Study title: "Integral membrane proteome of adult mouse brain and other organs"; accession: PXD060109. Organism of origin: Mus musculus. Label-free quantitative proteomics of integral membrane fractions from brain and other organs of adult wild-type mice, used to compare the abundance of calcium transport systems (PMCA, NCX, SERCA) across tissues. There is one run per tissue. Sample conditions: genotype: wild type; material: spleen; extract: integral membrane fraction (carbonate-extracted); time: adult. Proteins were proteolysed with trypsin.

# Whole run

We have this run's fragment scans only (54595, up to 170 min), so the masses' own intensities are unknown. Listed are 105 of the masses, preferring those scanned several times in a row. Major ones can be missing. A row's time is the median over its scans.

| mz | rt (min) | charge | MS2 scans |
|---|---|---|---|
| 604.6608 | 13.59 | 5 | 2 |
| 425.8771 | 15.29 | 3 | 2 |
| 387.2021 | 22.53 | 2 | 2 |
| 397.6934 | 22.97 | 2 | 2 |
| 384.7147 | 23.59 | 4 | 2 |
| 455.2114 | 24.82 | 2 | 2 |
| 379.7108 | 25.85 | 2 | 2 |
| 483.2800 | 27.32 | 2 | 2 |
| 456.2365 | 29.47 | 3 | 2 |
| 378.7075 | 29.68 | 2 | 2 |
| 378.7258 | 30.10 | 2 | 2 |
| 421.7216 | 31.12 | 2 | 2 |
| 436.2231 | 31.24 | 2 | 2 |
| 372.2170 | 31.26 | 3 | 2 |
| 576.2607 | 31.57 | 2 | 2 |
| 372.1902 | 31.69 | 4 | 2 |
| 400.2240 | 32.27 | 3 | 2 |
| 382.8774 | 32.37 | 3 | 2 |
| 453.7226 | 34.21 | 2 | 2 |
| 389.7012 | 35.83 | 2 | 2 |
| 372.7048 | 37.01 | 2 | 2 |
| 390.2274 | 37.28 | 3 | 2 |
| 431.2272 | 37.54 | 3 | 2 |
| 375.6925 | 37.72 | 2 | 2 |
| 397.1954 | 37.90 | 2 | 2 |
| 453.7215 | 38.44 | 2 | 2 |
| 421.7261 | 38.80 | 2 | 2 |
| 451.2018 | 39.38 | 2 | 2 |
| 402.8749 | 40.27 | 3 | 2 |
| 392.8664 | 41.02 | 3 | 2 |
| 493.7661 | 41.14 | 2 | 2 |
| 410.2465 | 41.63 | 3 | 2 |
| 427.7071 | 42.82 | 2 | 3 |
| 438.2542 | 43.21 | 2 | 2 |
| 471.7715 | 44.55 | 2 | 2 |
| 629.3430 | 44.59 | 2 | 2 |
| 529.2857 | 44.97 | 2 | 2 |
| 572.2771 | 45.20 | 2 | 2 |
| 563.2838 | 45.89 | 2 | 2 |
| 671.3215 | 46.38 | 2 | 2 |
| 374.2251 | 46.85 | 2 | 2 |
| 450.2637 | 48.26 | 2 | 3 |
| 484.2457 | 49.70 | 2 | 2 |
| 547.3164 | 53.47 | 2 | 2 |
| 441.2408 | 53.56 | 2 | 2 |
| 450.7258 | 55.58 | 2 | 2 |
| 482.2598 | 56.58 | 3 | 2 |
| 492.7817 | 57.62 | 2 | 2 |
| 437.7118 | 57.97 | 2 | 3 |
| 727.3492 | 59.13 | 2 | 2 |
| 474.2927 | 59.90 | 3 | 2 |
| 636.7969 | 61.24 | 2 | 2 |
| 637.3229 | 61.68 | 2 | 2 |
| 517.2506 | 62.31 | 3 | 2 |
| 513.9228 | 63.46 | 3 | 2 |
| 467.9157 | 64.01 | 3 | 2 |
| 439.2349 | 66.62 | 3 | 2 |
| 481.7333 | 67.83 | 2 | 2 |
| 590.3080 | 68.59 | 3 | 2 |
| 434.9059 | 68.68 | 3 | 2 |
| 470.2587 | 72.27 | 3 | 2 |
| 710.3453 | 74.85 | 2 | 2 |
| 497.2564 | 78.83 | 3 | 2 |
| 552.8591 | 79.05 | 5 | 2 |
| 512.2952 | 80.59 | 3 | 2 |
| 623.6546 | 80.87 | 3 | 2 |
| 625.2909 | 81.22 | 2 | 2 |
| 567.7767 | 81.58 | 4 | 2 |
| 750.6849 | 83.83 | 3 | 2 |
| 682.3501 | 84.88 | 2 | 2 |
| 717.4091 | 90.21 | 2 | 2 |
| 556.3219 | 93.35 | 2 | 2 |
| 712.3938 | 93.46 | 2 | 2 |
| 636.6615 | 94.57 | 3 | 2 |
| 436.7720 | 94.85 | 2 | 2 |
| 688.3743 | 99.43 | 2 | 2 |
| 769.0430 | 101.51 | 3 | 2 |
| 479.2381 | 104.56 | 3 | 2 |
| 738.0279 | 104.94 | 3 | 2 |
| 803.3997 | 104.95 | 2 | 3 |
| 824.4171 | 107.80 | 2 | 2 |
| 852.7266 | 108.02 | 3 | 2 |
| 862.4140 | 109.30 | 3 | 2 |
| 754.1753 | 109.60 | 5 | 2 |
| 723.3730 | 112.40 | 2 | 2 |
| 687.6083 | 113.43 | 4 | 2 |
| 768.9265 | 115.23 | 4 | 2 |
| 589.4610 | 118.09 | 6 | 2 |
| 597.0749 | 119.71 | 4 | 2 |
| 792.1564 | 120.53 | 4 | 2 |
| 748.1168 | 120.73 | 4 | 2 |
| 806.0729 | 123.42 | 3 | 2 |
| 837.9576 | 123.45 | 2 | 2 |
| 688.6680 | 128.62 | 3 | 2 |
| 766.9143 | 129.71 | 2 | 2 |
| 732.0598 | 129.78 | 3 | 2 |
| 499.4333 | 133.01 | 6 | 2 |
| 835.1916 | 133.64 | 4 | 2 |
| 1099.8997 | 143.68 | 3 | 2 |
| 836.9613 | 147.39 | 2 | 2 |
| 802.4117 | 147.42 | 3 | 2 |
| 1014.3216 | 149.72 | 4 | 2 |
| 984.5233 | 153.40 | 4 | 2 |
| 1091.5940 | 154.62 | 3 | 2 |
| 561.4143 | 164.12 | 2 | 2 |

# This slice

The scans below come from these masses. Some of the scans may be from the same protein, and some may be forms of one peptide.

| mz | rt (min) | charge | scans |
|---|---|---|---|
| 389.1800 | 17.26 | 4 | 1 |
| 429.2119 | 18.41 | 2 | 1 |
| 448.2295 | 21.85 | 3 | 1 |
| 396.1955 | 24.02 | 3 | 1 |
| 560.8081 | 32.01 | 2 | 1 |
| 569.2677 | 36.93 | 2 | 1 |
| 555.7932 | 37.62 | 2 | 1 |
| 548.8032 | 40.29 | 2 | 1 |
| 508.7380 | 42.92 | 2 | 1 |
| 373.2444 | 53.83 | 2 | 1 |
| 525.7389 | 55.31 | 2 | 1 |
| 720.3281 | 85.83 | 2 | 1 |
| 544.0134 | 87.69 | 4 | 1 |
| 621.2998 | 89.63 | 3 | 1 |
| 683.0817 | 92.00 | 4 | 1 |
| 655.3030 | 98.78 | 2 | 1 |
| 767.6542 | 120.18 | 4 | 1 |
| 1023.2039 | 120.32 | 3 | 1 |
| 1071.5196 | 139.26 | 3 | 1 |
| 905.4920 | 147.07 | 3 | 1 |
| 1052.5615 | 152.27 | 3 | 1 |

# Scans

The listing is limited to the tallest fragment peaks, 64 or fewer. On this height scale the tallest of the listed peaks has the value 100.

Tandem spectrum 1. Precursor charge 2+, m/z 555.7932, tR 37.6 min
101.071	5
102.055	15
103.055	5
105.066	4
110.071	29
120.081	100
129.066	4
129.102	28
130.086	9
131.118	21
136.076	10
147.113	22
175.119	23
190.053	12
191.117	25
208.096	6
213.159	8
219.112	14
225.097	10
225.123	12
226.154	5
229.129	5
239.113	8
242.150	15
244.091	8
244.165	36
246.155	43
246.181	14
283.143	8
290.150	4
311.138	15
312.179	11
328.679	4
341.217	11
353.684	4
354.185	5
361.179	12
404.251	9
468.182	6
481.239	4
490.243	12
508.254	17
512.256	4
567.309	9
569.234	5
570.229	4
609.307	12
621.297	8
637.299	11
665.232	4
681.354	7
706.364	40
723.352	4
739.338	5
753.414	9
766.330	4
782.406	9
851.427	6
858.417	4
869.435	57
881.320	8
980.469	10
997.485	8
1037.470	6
Interpretation: IQSTNYGTVK
ID confidence: 0.99
From: P2X purinoceptor 7 (P2rx7, Q9Z1M0)
Fragment annotation: {"imm. Q": 101.07, "y1-H2O": 129.10, "y1-NH3": 130.09, "imm. Y": 136.08, "y1": 147.11, "b2-NH3": 225.12, "b2": 242.15, "y2": 246.18, "y4": 404.25, "y9-H2O²⁺": 490.24, "y5": 567.31, "y6": 681.35, "y7": 782.41, "y8-H2O": 851.43, "y8": 869.44, "y9-NH3": 980.47, "y9": 997.49}

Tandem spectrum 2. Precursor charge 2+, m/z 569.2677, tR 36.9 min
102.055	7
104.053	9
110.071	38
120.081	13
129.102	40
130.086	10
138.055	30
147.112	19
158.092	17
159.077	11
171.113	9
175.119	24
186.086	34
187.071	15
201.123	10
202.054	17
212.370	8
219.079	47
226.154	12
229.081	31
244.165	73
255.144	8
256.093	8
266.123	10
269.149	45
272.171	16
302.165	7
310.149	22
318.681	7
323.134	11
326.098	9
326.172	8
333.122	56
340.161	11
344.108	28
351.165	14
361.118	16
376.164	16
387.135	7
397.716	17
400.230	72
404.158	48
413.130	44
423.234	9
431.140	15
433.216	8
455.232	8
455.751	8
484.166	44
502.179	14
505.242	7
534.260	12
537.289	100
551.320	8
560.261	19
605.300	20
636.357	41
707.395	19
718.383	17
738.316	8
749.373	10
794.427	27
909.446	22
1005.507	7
Interpretation: (fo)-EADSAVHGAPR
ID confidence: 0.90
From: Lysosomal dipeptide transporter MFSD1 (Mfsd1, Q9DC37)
Fragment annotation: {"imm. E": 102.06, "imm. H": 110.07, "y1-NH3": 158.09, "int(SA)": 159.08, "int(AV)": 171.11, "y1": 175.12, "int(AD)": 187.07, "b2": 229.08, "y2-NH3": 255.14, "int(HGA)": 266.12, "y5²⁺": 269.15, "y2": 272.17, "y6²⁺": 318.68, "b3-H2O": 326.10, "b3": 344.11, "y8²⁺": 397.72, "y4": 400.23, "b4-H2O": 413.13, "b4": 431.14, "y9²⁺": 455.23, "b5-H2O": 484.17, "b5": 502.18, "y5": 537.29, "prec-H2O²⁺": 560.26, "y6": 636.36, "y7": 707.40, "y8": 794.43, "y9": 909.45}

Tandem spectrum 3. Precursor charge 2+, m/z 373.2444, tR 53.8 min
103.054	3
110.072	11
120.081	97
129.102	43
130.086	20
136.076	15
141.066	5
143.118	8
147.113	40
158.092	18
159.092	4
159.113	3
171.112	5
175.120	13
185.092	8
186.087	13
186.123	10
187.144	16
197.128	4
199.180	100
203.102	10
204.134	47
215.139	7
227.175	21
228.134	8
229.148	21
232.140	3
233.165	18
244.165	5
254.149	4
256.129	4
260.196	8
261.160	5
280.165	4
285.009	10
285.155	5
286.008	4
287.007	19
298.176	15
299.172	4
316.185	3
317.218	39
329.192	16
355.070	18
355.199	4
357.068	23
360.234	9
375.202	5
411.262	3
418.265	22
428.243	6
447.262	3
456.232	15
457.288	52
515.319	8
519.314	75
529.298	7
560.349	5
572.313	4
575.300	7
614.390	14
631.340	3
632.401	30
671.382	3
Interpretation: LLTTIGK
ID confidence: 0.95
From: Eukaryotic translation initiation factor 4 gamma 1 (Eif4g1, Q6NZJ6) (or a close relative)
Fragment annotation: {"y1-H2O": 129.10, "y1-NH3": 130.09, "y1": 147.11, "y2-H2O": 186.12, "a2": 199.18, "y2": 204.13, "b2": 227.18, "int(LTT-H2O)": 298.18, "int(LTT)": 316.19, "y3": 317.22, "b4-H2O": 411.26, "y4": 418.27, "y5": 519.31, "y6-H2O": 614.39, "y6": 632.40}
Probably mixed in: FLNAVDPGRK, charge 3, m/z 372.88; its peaks: b2 261.16, y3 360.23, b3 375.20, y4 457.29, y5 572.31, y6 671.38

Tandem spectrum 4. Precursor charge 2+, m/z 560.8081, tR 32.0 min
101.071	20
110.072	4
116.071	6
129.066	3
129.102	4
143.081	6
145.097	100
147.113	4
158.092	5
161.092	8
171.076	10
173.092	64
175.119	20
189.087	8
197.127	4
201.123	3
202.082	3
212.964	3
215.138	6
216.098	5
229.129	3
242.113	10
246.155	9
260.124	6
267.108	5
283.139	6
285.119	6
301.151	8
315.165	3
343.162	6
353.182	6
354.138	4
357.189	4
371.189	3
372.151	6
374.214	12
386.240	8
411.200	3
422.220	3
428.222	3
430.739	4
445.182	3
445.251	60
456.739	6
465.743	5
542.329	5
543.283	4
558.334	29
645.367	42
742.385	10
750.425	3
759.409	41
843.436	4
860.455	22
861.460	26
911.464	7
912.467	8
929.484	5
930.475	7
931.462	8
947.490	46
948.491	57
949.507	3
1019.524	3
Interpretation: unknown
Several fragments fit a peptide of similar m/z: TASTNSIAQAR, charge 2, m/z 560.29; its peaks: b2 173.09, y1 175.12, y2 246.16, b3 260.12, y3 374.21, y4 445.25, y5 558.33, y6 645.37, y7 759.41, y8 860.46, y9 947.49

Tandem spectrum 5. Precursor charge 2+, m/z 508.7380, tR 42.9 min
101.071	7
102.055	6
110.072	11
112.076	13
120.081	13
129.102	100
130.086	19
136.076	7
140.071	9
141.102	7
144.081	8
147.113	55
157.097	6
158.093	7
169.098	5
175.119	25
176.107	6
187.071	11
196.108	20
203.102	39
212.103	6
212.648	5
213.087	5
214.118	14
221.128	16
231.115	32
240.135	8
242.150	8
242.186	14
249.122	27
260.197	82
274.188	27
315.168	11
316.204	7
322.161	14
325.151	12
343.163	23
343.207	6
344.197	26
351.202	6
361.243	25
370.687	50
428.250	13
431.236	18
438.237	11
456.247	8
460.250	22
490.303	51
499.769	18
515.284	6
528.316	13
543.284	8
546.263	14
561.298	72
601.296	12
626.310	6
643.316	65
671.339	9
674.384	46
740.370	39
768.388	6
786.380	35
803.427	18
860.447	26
Interpretation: TEGQYSGFK
ID confidence: 0.99
From: P2X purinoceptor 7 (P2rx7, Q9Z1M0)
Fragment annotation: {"imm. Q": 101.07, "imm. E": 102.06, "imm. F": 120.08, "y1-H2O": 129.10, "y1-NH3": 130.09, "imm. Y": 136.08, "y1": 147.11, "a2": 203.10, "b2-H2O": 213.09, "y3": 351.20, "y4": 438.24, "y5": 601.30, "y7": 786.38}

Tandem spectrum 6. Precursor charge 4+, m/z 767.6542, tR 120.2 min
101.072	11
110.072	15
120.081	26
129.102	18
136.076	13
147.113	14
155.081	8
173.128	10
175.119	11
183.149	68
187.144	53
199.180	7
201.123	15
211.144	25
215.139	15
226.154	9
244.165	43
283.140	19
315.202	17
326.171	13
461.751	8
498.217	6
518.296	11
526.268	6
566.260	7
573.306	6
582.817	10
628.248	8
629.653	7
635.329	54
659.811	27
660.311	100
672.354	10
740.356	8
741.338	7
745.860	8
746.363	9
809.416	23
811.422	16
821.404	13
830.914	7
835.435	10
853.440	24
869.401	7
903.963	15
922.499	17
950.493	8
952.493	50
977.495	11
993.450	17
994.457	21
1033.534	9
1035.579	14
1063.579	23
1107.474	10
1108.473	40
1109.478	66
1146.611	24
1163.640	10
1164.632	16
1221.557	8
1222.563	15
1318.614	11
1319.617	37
Interpretation: LSLSLHDSPLTPGQSEEIQLLHEEVAPK
ID confidence: 0.99
From: P2X purinoceptor 7 (P2rx7, Q9Z1M0)
Fragment annotation: {"imm. Q": 101.07, "imm. H": 110.07, "y1-H2O": 129.10, "y1": 147.11, "a2": 173.13, "b2": 201.12, "y2-H2O": 226.15, "y2": 244.17, "int(PGQ)": 283.14, "y3": 315.20, "y8²⁺": 461.75, "y9²⁺": 518.30, "b11²⁺": 582.82, "y17³⁺": 635.33, "y6": 672.35, "y7": 809.42, "y14²⁺": 811.42, "b8-H2O": 835.44, "b8": 853.44, "y16²⁺": 903.96, "y8": 922.50, "b9": 950.49, "y17²⁺": 952.49, "y9": 1035.58, "b10": 1063.58, "b11-H2O": 1146.61, "y10": 1163.64, "b11": 1164.63}

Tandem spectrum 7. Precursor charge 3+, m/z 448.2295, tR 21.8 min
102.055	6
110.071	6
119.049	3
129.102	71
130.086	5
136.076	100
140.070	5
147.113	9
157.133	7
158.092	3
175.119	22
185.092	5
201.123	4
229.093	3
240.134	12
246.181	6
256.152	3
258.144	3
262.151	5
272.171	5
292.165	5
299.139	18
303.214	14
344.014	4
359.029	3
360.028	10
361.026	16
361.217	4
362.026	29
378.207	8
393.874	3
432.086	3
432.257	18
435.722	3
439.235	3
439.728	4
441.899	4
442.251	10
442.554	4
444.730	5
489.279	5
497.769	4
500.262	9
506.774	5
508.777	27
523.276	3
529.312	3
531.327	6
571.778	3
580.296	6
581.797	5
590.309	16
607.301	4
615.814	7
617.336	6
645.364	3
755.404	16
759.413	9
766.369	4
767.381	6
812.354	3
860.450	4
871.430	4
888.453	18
Interpretation: YYKENNVEKR
ID confidence: 0.99
From: P2X purinoceptor 7 (P2rx7, Q9Z1M0)
Fragment annotation: {"imm. E": 102.06, "imm. Y": 136.08, "y1-NH3": 158.09, "y1": 175.12, "int(NN)": 229.09, "int(KE-H2O)": 240.13, "int(KE)": 258.14, "int(YK)": 292.17, "a2": 299.14, "y2": 303.21, "y9³⁺": 393.87, "y3": 432.26, "y7-H2O²⁺": 435.72, "prec-NH3³⁺": 442.55, "y7²⁺": 444.73, "y8-NH3²⁺": 500.26, "y8²⁺": 508.78, "y4": 531.33, "y9-NH3²⁺": 581.80, "y9²⁺": 590.31, "y5": 645.36, "y6": 759.41, "b6": 812.35, "y7-NH3": 871.43, "y7": 888.45}

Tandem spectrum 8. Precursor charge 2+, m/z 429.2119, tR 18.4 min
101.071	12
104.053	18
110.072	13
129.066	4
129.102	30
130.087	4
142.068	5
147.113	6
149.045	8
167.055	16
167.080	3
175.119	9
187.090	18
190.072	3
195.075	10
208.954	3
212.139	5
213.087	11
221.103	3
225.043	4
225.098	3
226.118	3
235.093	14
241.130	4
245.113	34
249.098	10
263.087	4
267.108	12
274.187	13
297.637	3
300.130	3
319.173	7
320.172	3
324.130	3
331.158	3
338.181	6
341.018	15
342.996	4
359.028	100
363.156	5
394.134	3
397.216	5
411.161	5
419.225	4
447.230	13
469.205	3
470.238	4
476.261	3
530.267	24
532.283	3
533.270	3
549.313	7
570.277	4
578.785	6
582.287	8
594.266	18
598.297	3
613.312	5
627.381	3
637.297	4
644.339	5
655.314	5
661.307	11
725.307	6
Interpretation: M(ox)KLSHPE
ID confidence: 0.90
From: Lysosomal dipeptide transporter MFSD1 (Mfsd1, Q9DC37)
Fragment annotation: {"imm. M": 104.05, "imm. H": 110.07, "b2-CH4SO": 212.14, "y2": 245.11, "prec-CH4SO²⁺": 397.22, "y4": 469.21, "b5-CH4SO": 549.31, "y5": 582.29, "b5": 613.31}

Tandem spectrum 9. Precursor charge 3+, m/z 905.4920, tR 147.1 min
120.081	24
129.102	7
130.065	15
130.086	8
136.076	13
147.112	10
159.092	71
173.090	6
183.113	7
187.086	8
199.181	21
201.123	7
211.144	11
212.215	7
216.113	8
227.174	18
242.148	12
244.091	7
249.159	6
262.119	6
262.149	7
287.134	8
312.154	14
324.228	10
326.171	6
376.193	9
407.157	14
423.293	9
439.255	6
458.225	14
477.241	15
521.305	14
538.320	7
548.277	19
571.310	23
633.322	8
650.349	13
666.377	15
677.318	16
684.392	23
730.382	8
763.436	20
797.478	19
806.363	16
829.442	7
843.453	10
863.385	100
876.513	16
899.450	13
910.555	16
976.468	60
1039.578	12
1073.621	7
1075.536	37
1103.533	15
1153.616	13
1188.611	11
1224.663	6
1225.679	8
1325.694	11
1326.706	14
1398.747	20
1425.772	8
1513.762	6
Interpretation: DTLQLLLLYQDPLLVLGEEATNSR
ID confidence: 0.99
From: P2X purinoceptor 7 (P2rx7, Q9Z1M0)
Fragment annotation: {"imm. Y": 136.08, "int(AT)": 173.09, "int(LL-CO)": 199.18, "int(PL)": 211.14, "int(LL)": 227.17, "int(LQ)": 242.15, "int(QD)": 244.09, "y2": 262.15, "int(ATN)": 287.13, "b3-H2O": 312.15, "int(PLL)": 324.23, "int(DPL)": 326.17, "y3": 376.19, "int(YQD)": 407.16, "int(PLLV)": 423.29, "int(DPLL)": 439.26, "b4": 458.23, "y4": 477.24, "y5": 548.28, "b5": 571.31, "b6-H2O": 666.38, "y6": 677.32, "b6": 684.39, "b7": 797.48, "y7": 806.36, "y8": 863.39, "b8": 910.56, "y9": 976.47, "b9": 1073.62, "y10": 1075.54, "y11": 1188.61, "y13": 1398.75, "y14": 1513.76}

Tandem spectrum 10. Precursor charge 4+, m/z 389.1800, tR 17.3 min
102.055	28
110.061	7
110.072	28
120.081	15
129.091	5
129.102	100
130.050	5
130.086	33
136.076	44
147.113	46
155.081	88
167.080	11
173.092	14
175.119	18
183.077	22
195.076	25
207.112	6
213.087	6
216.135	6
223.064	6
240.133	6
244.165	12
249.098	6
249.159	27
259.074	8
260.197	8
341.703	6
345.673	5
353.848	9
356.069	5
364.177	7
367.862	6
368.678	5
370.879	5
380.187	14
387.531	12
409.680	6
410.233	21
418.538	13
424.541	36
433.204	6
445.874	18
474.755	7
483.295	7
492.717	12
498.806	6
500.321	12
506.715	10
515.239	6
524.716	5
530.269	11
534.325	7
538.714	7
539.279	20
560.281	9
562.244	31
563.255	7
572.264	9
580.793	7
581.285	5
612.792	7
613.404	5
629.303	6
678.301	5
Interpretation: EAEM(ox)EEHREHIK
ID confidence: 0.99
From: Eukaryotic translation initiation factor 4 gamma 1 (Eif4g1, Q6NZJ6)
Fragment annotation: {"a1": 102.06, "imm. H": 110.07, "y1-H2O": 129.10, "y1-NH3": 130.09, "y1": 147.11, "a2": 173.09, "b2-H2O": 183.08, "y2": 260.20, "y5²⁺": 341.70, "y6²⁺": 410.23, "y7²⁺": 474.76, "y8-H2O²⁺": 530.27, "y8²⁺": 539.28, "y9-CH4SO²⁺": 580.79, "y9²⁺": 612.79}

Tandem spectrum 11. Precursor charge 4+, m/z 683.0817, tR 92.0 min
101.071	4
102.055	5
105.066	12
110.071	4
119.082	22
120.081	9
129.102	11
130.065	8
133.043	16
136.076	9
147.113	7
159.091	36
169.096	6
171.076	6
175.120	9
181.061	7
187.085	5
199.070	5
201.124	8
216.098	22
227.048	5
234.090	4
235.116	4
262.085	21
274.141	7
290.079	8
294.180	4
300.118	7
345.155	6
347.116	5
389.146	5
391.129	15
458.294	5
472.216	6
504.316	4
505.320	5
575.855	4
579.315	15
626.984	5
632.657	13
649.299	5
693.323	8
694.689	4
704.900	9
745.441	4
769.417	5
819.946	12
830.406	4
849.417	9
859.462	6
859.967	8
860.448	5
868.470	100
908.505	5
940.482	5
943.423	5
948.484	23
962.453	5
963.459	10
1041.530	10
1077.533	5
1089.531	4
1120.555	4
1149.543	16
Interpretation: TC(cam)EVSAWC(cam)PTEEEKEAPRPALLR
ID confidence: 0.99
From: P2X purinoceptor 7 (P2rx7, Q9Z1M0)
Fragment annotation: {"imm. E": 102.06, "imm. C(cam)": 133.04, "imm. W": 159.09, "int(AP)": 169.10, "y1": 175.12, "a2": 234.09, "b2": 262.09, "int(C(cam)E)": 290.08, "int(SAW)": 345.16, "int(WC(cam))": 347.12, "int(C(cam)EV)": 389.15, "b3": 391.13, "y10²⁺": 575.86, "y15³⁺": 579.32, "y16³⁺": 632.66, "y17³⁺": 694.69, "y12²⁺": 704.90, "y13²⁺": 769.42, "y14²⁺": 819.95, "y15-H2O²⁺": 859.46, "y15-NH3²⁺": 859.97, "y15²⁺": 868.47, "y16²⁺": 948.48, "y17²⁺": 1041.53, "y19²⁺": 1120.56}

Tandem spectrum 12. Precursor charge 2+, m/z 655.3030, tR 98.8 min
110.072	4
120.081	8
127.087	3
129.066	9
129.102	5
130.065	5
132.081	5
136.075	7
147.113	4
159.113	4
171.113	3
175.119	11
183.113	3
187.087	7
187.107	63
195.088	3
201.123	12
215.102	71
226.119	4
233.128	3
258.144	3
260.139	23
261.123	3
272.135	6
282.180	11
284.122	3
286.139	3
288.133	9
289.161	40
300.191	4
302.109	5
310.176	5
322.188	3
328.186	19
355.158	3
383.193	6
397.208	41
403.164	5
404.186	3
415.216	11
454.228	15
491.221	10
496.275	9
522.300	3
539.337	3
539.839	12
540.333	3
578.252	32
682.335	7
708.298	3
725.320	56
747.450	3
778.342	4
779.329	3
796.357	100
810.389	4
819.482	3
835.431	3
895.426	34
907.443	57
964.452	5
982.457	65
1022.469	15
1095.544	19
Interpretation: TWDPQC(cam)SIFR
ID confidence: 0.99
From: P2X purinoceptor 7 (P2rx7, Q9Z1M0)
Fragment annotation: {"imm. F": 120.08, "y1": 175.12, "a2": 260.14, "b2": 288.13, "y2": 322.19, "b3": 403.16, "y7²⁺": 454.23, "y4": 522.30, "y5": 682.34, "y6": 810.39, "y7": 907.44, "y8": 1022.47}

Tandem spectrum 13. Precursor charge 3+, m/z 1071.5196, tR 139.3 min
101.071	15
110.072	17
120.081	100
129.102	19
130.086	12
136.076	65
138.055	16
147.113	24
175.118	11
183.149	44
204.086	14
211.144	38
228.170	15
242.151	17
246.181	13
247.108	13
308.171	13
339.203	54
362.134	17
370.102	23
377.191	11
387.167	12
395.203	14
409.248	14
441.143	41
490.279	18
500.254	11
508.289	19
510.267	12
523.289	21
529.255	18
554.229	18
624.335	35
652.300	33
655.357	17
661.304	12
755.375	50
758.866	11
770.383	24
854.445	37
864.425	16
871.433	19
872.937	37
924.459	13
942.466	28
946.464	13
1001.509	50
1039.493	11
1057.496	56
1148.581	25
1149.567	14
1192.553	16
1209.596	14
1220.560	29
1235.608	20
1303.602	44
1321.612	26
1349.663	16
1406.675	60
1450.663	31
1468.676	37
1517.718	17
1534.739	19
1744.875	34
Interpretation: LGHSIFDTADYTFPLQGNSFFVMTNYVK
ID confidence: 0.99
From: P2X purinoceptor 7 (P2rx7, Q9Z1M0)
Fragment annotation: {"imm. Q": 101.07, "imm. H": 110.07, "imm. F": 120.08, "y1-H2O": 129.10, "y1-NH3": 130.09, "imm. Y": 136.08, "y1": 147.11, "int(PL-CO)": 183.15, "int(PL)": 211.14, "y2-H2O": 228.17, "int(LQ)": 242.15, "y2": 246.18, "b3": 308.17, "int(PLQ)": 339.20, "b4-H2O": 377.19, "b4": 395.20, "y3": 409.25, "b5-H2O": 490.28, "b5": 508.29, "int(PLQGN)": 510.27, "y4": 523.29, "b10²⁺": 529.26, "y5": 624.34, "b12-H2O²⁺": 652.30, "b6": 655.36, "b12²⁺": 661.30, "y6": 755.38, "y13-H2O²⁺": 758.87, "b7": 770.38, "y7": 854.45, "y15-NH3²⁺": 864.43, "b8": 871.43, "y15²⁺": 872.94, "b9-H2O": 924.46, "b9": 942.47, "y16²⁺": 946.46, "y8": 1001.51, "b10-H2O": 1039.49, "b10": 1057.50, "y9": 1148.58, "b11": 1220.56, "y10": 1235.61, "b12-H2O": 1303.60, "b12": 1321.61, "y11": 1349.66, "y12": 1406.68, "b13-H2O": 1450.66, "b13": 1468.68, "y13-NH3": 1517.72, "y13": 1534.74, "y15": 1744.88}

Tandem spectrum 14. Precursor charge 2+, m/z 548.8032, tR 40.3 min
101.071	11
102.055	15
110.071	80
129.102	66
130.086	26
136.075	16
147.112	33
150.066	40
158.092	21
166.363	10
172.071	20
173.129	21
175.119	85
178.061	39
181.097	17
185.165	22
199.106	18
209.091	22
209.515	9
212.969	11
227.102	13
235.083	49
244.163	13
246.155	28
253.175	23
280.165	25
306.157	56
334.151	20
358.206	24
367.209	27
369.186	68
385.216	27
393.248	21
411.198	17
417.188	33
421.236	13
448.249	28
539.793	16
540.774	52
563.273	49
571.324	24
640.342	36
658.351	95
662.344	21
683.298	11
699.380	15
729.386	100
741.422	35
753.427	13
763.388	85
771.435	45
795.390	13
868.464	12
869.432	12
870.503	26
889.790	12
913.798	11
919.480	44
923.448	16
Interpretation: EPVISSVHTK
ID confidence: 0.99
From: P2X purinoceptor 7 (P2rx7, Q9Z1M0)
Fragment annotation: {"a1": 102.06, "imm. H": 110.07, "y1-H2O": 129.10, "y1-NH3": 130.09, "y1": 147.11, "a2": 199.11, "b2-H2O": 209.09, "b2": 227.10, "y3-H2O": 367.21, "y3": 385.22, "int(SSVH)": 411.20, "prec-H2O²⁺": 539.79, "y5": 571.32, "y6-H2O": 640.34, "y6": 658.35, "y7-H2O": 753.43, "y7": 771.44, "y8": 870.50}

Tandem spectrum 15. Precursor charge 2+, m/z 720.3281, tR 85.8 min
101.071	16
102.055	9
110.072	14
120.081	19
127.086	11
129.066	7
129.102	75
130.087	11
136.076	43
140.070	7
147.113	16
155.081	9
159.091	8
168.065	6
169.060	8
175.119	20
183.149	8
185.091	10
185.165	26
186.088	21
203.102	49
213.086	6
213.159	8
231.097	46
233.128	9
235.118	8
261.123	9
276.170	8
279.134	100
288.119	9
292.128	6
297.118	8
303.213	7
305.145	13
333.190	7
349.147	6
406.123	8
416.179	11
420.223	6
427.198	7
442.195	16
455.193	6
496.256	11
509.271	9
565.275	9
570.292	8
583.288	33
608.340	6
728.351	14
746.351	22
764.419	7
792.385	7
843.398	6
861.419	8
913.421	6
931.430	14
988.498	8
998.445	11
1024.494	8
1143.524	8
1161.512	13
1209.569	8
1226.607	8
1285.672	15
Compared with scan 5, the neutral mass is about 423.18 Da heavier. Moved by the same mass: that scan's y1 to 570.29 (y4 here), y4 to 861.42 (y7 here), y5 to 1024.49 (y8 here), y7 to 1209.57 (y10 here).
Interpretation: TEGQYSGFKYPY
ID confidence: 0.99
From: P2X purinoceptor 7 (P2rx7, Q9Z1M0)
Fragment annotation: {"imm. Q": 101.07, "imm. E": 102.06, "imm. F": 120.08, "imm. Y": 136.08, "a2": 203.10, "b2-H2O": 213.09, "b2": 231.10, "y2-H2O": 261.12, "y2": 279.13, "b3": 288.12, "int(SGF)": 292.13, "int(GFK)": 333.19, "b4": 416.18, "int(SGFK)": 420.22, "y3": 442.20, "int(YSGF)": 455.19, "int(GFKY)": 496.26, "y4": 570.29, "y7-H2O": 843.40, "y7": 861.42, "b9": 998.45, "y8": 1024.49, "b10-H2O": 1143.52, "b10": 1161.51, "y10": 1209.57}

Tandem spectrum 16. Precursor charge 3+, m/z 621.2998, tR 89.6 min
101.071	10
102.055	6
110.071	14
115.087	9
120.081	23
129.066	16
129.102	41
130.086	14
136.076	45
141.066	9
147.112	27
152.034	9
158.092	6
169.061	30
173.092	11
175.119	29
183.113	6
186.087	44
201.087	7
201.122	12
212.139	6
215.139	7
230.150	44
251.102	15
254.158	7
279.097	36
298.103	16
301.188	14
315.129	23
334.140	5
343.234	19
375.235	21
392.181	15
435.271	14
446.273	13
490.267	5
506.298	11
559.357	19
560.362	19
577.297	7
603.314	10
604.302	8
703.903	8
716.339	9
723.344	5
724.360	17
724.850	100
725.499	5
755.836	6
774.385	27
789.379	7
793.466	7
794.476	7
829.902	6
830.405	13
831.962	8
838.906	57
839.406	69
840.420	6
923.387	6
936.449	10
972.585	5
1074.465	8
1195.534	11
Interpretation: GQEVPRPQMDFSDLSR
ID confidence: 0.99
From: P2X purinoceptor 7 (P2rx7, Q9Z1M0)
Fragment annotation: {"imm. Q": 101.07, "imm. E": 102.06, "imm. F": 120.08, "a2": 158.09, "b2-NH3": 169.06, "y1": 175.12, "int(LS-H2O)": 183.11, "b2": 186.09, "int(LS)": 201.12, "b3-NH3": 298.10, "b3": 315.13, "y3": 375.24, "y4": 490.27, "y5": 577.30, "y12-NH3²⁺": 716.34, "y6": 724.36, "y12²⁺": 724.85, "y13²⁺": 774.39, "y14-H2O²⁺": 829.90, "y14²⁺": 838.91, "y14²⁺+i": 839.41, "y10": 1195.53}

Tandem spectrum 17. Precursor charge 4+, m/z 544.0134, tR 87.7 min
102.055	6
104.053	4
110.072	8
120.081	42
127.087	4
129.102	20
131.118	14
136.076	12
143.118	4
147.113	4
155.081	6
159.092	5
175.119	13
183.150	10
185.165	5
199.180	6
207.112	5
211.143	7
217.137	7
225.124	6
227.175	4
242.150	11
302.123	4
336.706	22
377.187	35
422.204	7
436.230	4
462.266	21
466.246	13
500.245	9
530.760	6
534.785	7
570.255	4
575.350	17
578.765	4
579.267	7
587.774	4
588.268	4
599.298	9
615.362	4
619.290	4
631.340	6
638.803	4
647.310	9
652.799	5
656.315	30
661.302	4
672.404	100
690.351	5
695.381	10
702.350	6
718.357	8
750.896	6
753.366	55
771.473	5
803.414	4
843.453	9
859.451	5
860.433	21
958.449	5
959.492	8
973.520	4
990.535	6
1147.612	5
Interpretation: RLDDKNTDESFVPGYNFR
ID confidence: 0.99
From: P2X purinoceptor 7 (P2rx7, Q9Z1M0)
Fragment annotation: {"imm. E": 102.06, "imm. F": 120.08, "b2-NH3²⁺": 127.09, "imm. Y": 136.08, "y1": 175.12, "y6²⁺": 377.19, "y3": 436.23, "b4": 500.25, "b10-H2O²⁺": 578.77, "b10²⁺": 587.77, "y4": 599.30, "b11-NH3²⁺": 652.80, "y5": 656.32, "b11²⁺": 661.30, "y6": 753.37, "b8": 958.45}

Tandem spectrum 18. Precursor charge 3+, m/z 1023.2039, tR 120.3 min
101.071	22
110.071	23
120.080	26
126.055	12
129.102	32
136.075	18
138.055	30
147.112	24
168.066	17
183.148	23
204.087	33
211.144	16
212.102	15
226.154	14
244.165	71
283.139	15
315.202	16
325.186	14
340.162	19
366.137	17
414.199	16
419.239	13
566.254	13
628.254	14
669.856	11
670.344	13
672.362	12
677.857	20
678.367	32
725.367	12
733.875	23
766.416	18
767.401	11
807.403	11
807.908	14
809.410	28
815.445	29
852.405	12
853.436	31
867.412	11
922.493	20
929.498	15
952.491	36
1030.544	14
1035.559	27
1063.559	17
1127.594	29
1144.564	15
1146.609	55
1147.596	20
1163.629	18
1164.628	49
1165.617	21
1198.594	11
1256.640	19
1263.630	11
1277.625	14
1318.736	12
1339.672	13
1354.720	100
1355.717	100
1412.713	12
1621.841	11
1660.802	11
Same neutral mass as scan 6, in a different charge state and at about the same time. Recurring here: that scan's y1, y2, y3, y6, y7, y8, y10 and y17²⁺.
Interpretation: LSLSLHDSPLTPGQSEEIQLLHEEVAPK
ID confidence: 0.99
From: P2X purinoceptor 7 (P2rx7, Q9Z1M0)
Fragment annotation: {"imm. Q": 101.07, "imm. H": 110.07, "y1-H2O": 129.10, "y1": 147.11, "y2-H2O": 226.15, "y2": 244.17, "int(PGQ)": 283.14, "y3": 315.20, "int(PGQSEE)": 628.25, "y6": 672.36, "b7": 766.42, "b15²⁺": 767.40, "y7": 809.41, "b8": 853.44, "y8": 922.49, "y17²⁺": 952.49, "b10": 1063.56, "b11-H2O": 1146.61, "y10": 1163.63, "b11": 1164.63, "y23²⁺": 1277.63, "b26²⁺": 1412.71, "y14": 1621.84}

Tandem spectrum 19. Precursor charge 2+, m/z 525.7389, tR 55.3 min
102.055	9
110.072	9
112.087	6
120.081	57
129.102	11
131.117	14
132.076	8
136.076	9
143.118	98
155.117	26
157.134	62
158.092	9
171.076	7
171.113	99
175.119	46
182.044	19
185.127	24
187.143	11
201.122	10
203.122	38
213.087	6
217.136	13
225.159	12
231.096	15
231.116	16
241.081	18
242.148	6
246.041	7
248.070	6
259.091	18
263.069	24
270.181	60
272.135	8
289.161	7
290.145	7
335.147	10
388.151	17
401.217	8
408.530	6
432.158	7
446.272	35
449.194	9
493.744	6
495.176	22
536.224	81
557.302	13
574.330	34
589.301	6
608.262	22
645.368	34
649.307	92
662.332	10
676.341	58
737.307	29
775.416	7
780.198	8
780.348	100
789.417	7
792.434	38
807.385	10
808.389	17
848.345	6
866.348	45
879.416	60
Interpretation: ALEELC(cam)C(cam)R
ID confidence: 0.99
From: P2X purinoceptor 7 (P2rx7, Q9Z1M0)
Fragment annotation: {"imm. E": 102.06, "imm. R-NH3": 112.09, "a2": 157.13, "y1-NH3": 158.09, "y1": 175.12, "b2": 185.13, "y2": 335.15, "y3": 495.18, "y4": 608.26, "y5": 737.31, "y6-H2O": 848.35, "y6": 866.35}
Probably mixed in: AVVMISC(cam)NR, charge 2, m/z 525.27; its peaks: b2 171.11, b3 270.18, y2 289.16, y3 449.19, y4 536.22, y5 649.31, y6 780.35, y7 879.42

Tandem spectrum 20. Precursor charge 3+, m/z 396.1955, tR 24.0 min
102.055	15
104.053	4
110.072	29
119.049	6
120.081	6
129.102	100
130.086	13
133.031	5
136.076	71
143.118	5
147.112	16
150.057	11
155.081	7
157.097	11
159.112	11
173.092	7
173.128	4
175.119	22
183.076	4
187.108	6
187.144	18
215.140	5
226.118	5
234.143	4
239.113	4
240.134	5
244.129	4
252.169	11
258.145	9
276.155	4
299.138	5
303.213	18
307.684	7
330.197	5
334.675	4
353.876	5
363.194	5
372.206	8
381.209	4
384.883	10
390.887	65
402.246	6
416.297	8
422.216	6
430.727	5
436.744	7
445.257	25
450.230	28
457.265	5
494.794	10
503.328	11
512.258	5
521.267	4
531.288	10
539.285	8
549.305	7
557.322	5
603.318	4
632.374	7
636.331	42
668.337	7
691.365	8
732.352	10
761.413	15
Compared with scan 7, this peptide measures about 156.10 Da lighter. Moved by the same mass, divided by the ion's charge: that scan's y2 to 147.11 (y1 here), y3 to 276.16 (y2 here), y7 to 732.35 (y6 here), y8²⁺ to 430.73 (y7²⁺ here), y9²⁺ to 512.26 (y8²⁺ here).
Interpretation: YYKENNVEK
ID confidence: 0.98
From: P2X purinoceptor 7 (P2rx7, Q9Z1M0)
Fragment annotation: {"imm. E": 102.06, "y1-H2O": 129.10, "y1-NH3": 130.09, "imm. Y": 136.08, "y1": 147.11, "y2-H2O": 258.15, "y2": 276.16, "a2": 299.14, "y7-NH3²⁺": 422.22, "y7²⁺": 430.73, "y8²⁺": 512.26, "y6": 732.35}
Probably mixed in: EAVKEESIKR, charge 3, m/z 396.89; its peaks: y1 175.12, y2 303.21, y3 416.30, y4 503.33, y5 632.37, y6 761.41

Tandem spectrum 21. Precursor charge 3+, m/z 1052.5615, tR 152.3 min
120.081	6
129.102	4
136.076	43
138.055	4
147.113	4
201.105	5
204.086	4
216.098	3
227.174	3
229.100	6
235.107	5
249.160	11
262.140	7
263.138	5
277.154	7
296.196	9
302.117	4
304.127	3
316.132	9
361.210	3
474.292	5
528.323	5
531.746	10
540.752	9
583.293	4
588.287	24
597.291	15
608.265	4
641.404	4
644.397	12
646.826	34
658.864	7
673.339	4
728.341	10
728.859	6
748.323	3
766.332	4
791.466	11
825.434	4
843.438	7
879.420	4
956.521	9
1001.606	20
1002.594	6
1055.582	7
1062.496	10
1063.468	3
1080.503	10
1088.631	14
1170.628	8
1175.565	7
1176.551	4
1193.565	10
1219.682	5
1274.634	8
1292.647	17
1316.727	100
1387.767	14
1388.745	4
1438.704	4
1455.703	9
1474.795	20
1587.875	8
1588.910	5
Interpretation: FSSQSASAINSIVYIISAPMSPLFGLLVDK
ID confidence: 0.99
From: Lysosomal dipeptide transporter MFSD1 (Mfsd1, Q9DC37)
Fragment annotation: {"imm. F": 120.08, "y1-H2O": 129.10, "imm. Y": 136.08, "y1": 147.11, "int(PM-CO)": 201.11, "int(SQ)": 216.10, "int(II)": 227.17, "int(PM)": 229.10, "b2": 235.11, "int(YI-CO)": 249.16, "y2": 262.14, "int(VY)": 263.14, "int(YI)": 277.15, "b3-H2O": 304.13, "int(PMS)": 316.13, "y3": 361.21, "y4": 474.29, "b6": 608.27, "int(PLFGLL)": 641.40, "y6": 644.40, "y12²⁺": 658.86, "int(PMSPLF)": 673.34, "b8-H2O": 748.32, "b8": 766.33, "y7": 791.47, "b9": 879.42, "y9": 1001.61, "b11-H2O": 1062.50, "b11-NH3": 1063.47, "b11": 1080.50, "y10": 1088.63, "b12-H2O": 1175.57, "b12-NH3": 1176.55, "b12": 1193.57, "y11": 1219.68, "b13-H2O": 1274.63, "b13": 1292.65, "y12": 1316.73, "y13": 1387.77, "b14-NH3": 1438.70, "b14": 1455.70, "y14": 1474.80, "y15": 1587.88}

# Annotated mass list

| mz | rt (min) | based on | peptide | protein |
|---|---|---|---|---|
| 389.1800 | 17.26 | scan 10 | EAEM(ox)EEHREHIK | Eif4g1 |
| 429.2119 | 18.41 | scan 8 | M(ox)KLSHPE | Mfsd1 |
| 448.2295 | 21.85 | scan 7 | YYKENNVEKR | P2rx7 |
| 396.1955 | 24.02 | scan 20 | YYKENNVEK | P2rx7 |
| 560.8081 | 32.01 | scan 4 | unknown | - |
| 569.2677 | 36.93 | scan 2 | (fo)-EADSAVHGAPR | Mfsd1 |
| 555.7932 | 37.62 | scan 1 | IQSTNYGTVK | P2rx7 |
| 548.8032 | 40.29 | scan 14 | EPVISSVHTK | P2rx7 |
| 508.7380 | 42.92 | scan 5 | TEGQYSGFK | P2rx7 |
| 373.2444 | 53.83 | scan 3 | LLTTIGK | Eif4g1 (or a close relative) |
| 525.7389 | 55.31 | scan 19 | ALEELC(cam)C(cam)R | P2rx7 |
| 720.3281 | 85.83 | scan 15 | TEGQYSGFKYPY | P2rx7 |
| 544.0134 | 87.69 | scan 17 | RLDDKNTDESFVPGYNFR | P2rx7 |
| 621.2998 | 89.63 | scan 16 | GQEVPRPQMDFSDLSR | P2rx7 |
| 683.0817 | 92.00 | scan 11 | TC(cam)EVSAWC(cam)PTEEEKEAPRPALLR | P2rx7 |
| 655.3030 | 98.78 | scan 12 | TWDPQC(cam)SIFR | P2rx7 |
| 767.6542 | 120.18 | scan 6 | LSLSLHDSPLTPGQSEEIQLLHEEVAPK | P2rx7 |
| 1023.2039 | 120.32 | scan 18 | LSLSLHDSPLTPGQSEEIQLLHEEVAPK | P2rx7 |
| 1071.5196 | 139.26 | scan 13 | LGHSIFDTADYTFPLQGNSFFVMTNYVK | P2rx7 |
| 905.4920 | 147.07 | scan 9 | DTLQLLLLYQDPLLVLGEEATNSR | P2rx7 |
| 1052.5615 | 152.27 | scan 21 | FSSQSASAINSIVYIISAPMSPLFGLLVDK | Mfsd1 |

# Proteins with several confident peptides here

- Scans 1, 5, 6, 7, 9, 11, 12, 13, 14, 15, 16, 17, 18, 19 and 20: 14 peptides of P2X purinoceptor 7 (P2rx7, Q9Z1M0). These scans cover residues 21-30, 55-64, 83-110, 161-183, 221-230, 277-294, 298-307, 426-469, 493-500, 521-544 and 584-595 of its 595 residues.
- Scans 2, 8 and 21: 3 peptides of Lysosomal dipeptide transporter MFSD1 (Mfsd1, Q9DC37). These scans cover residues 17-27, 296-325 and 458-464 of its 464 residues.
- Scans 3 and 10: 2 peptides of Eukaryotic translation initiation factor 4 gamma 1 (Eif4g1, Q6NZJ6). These scans cover residues 942-948 and 1012-1023 of its 1600 residues. 1 of the peptides could also come from a close relative.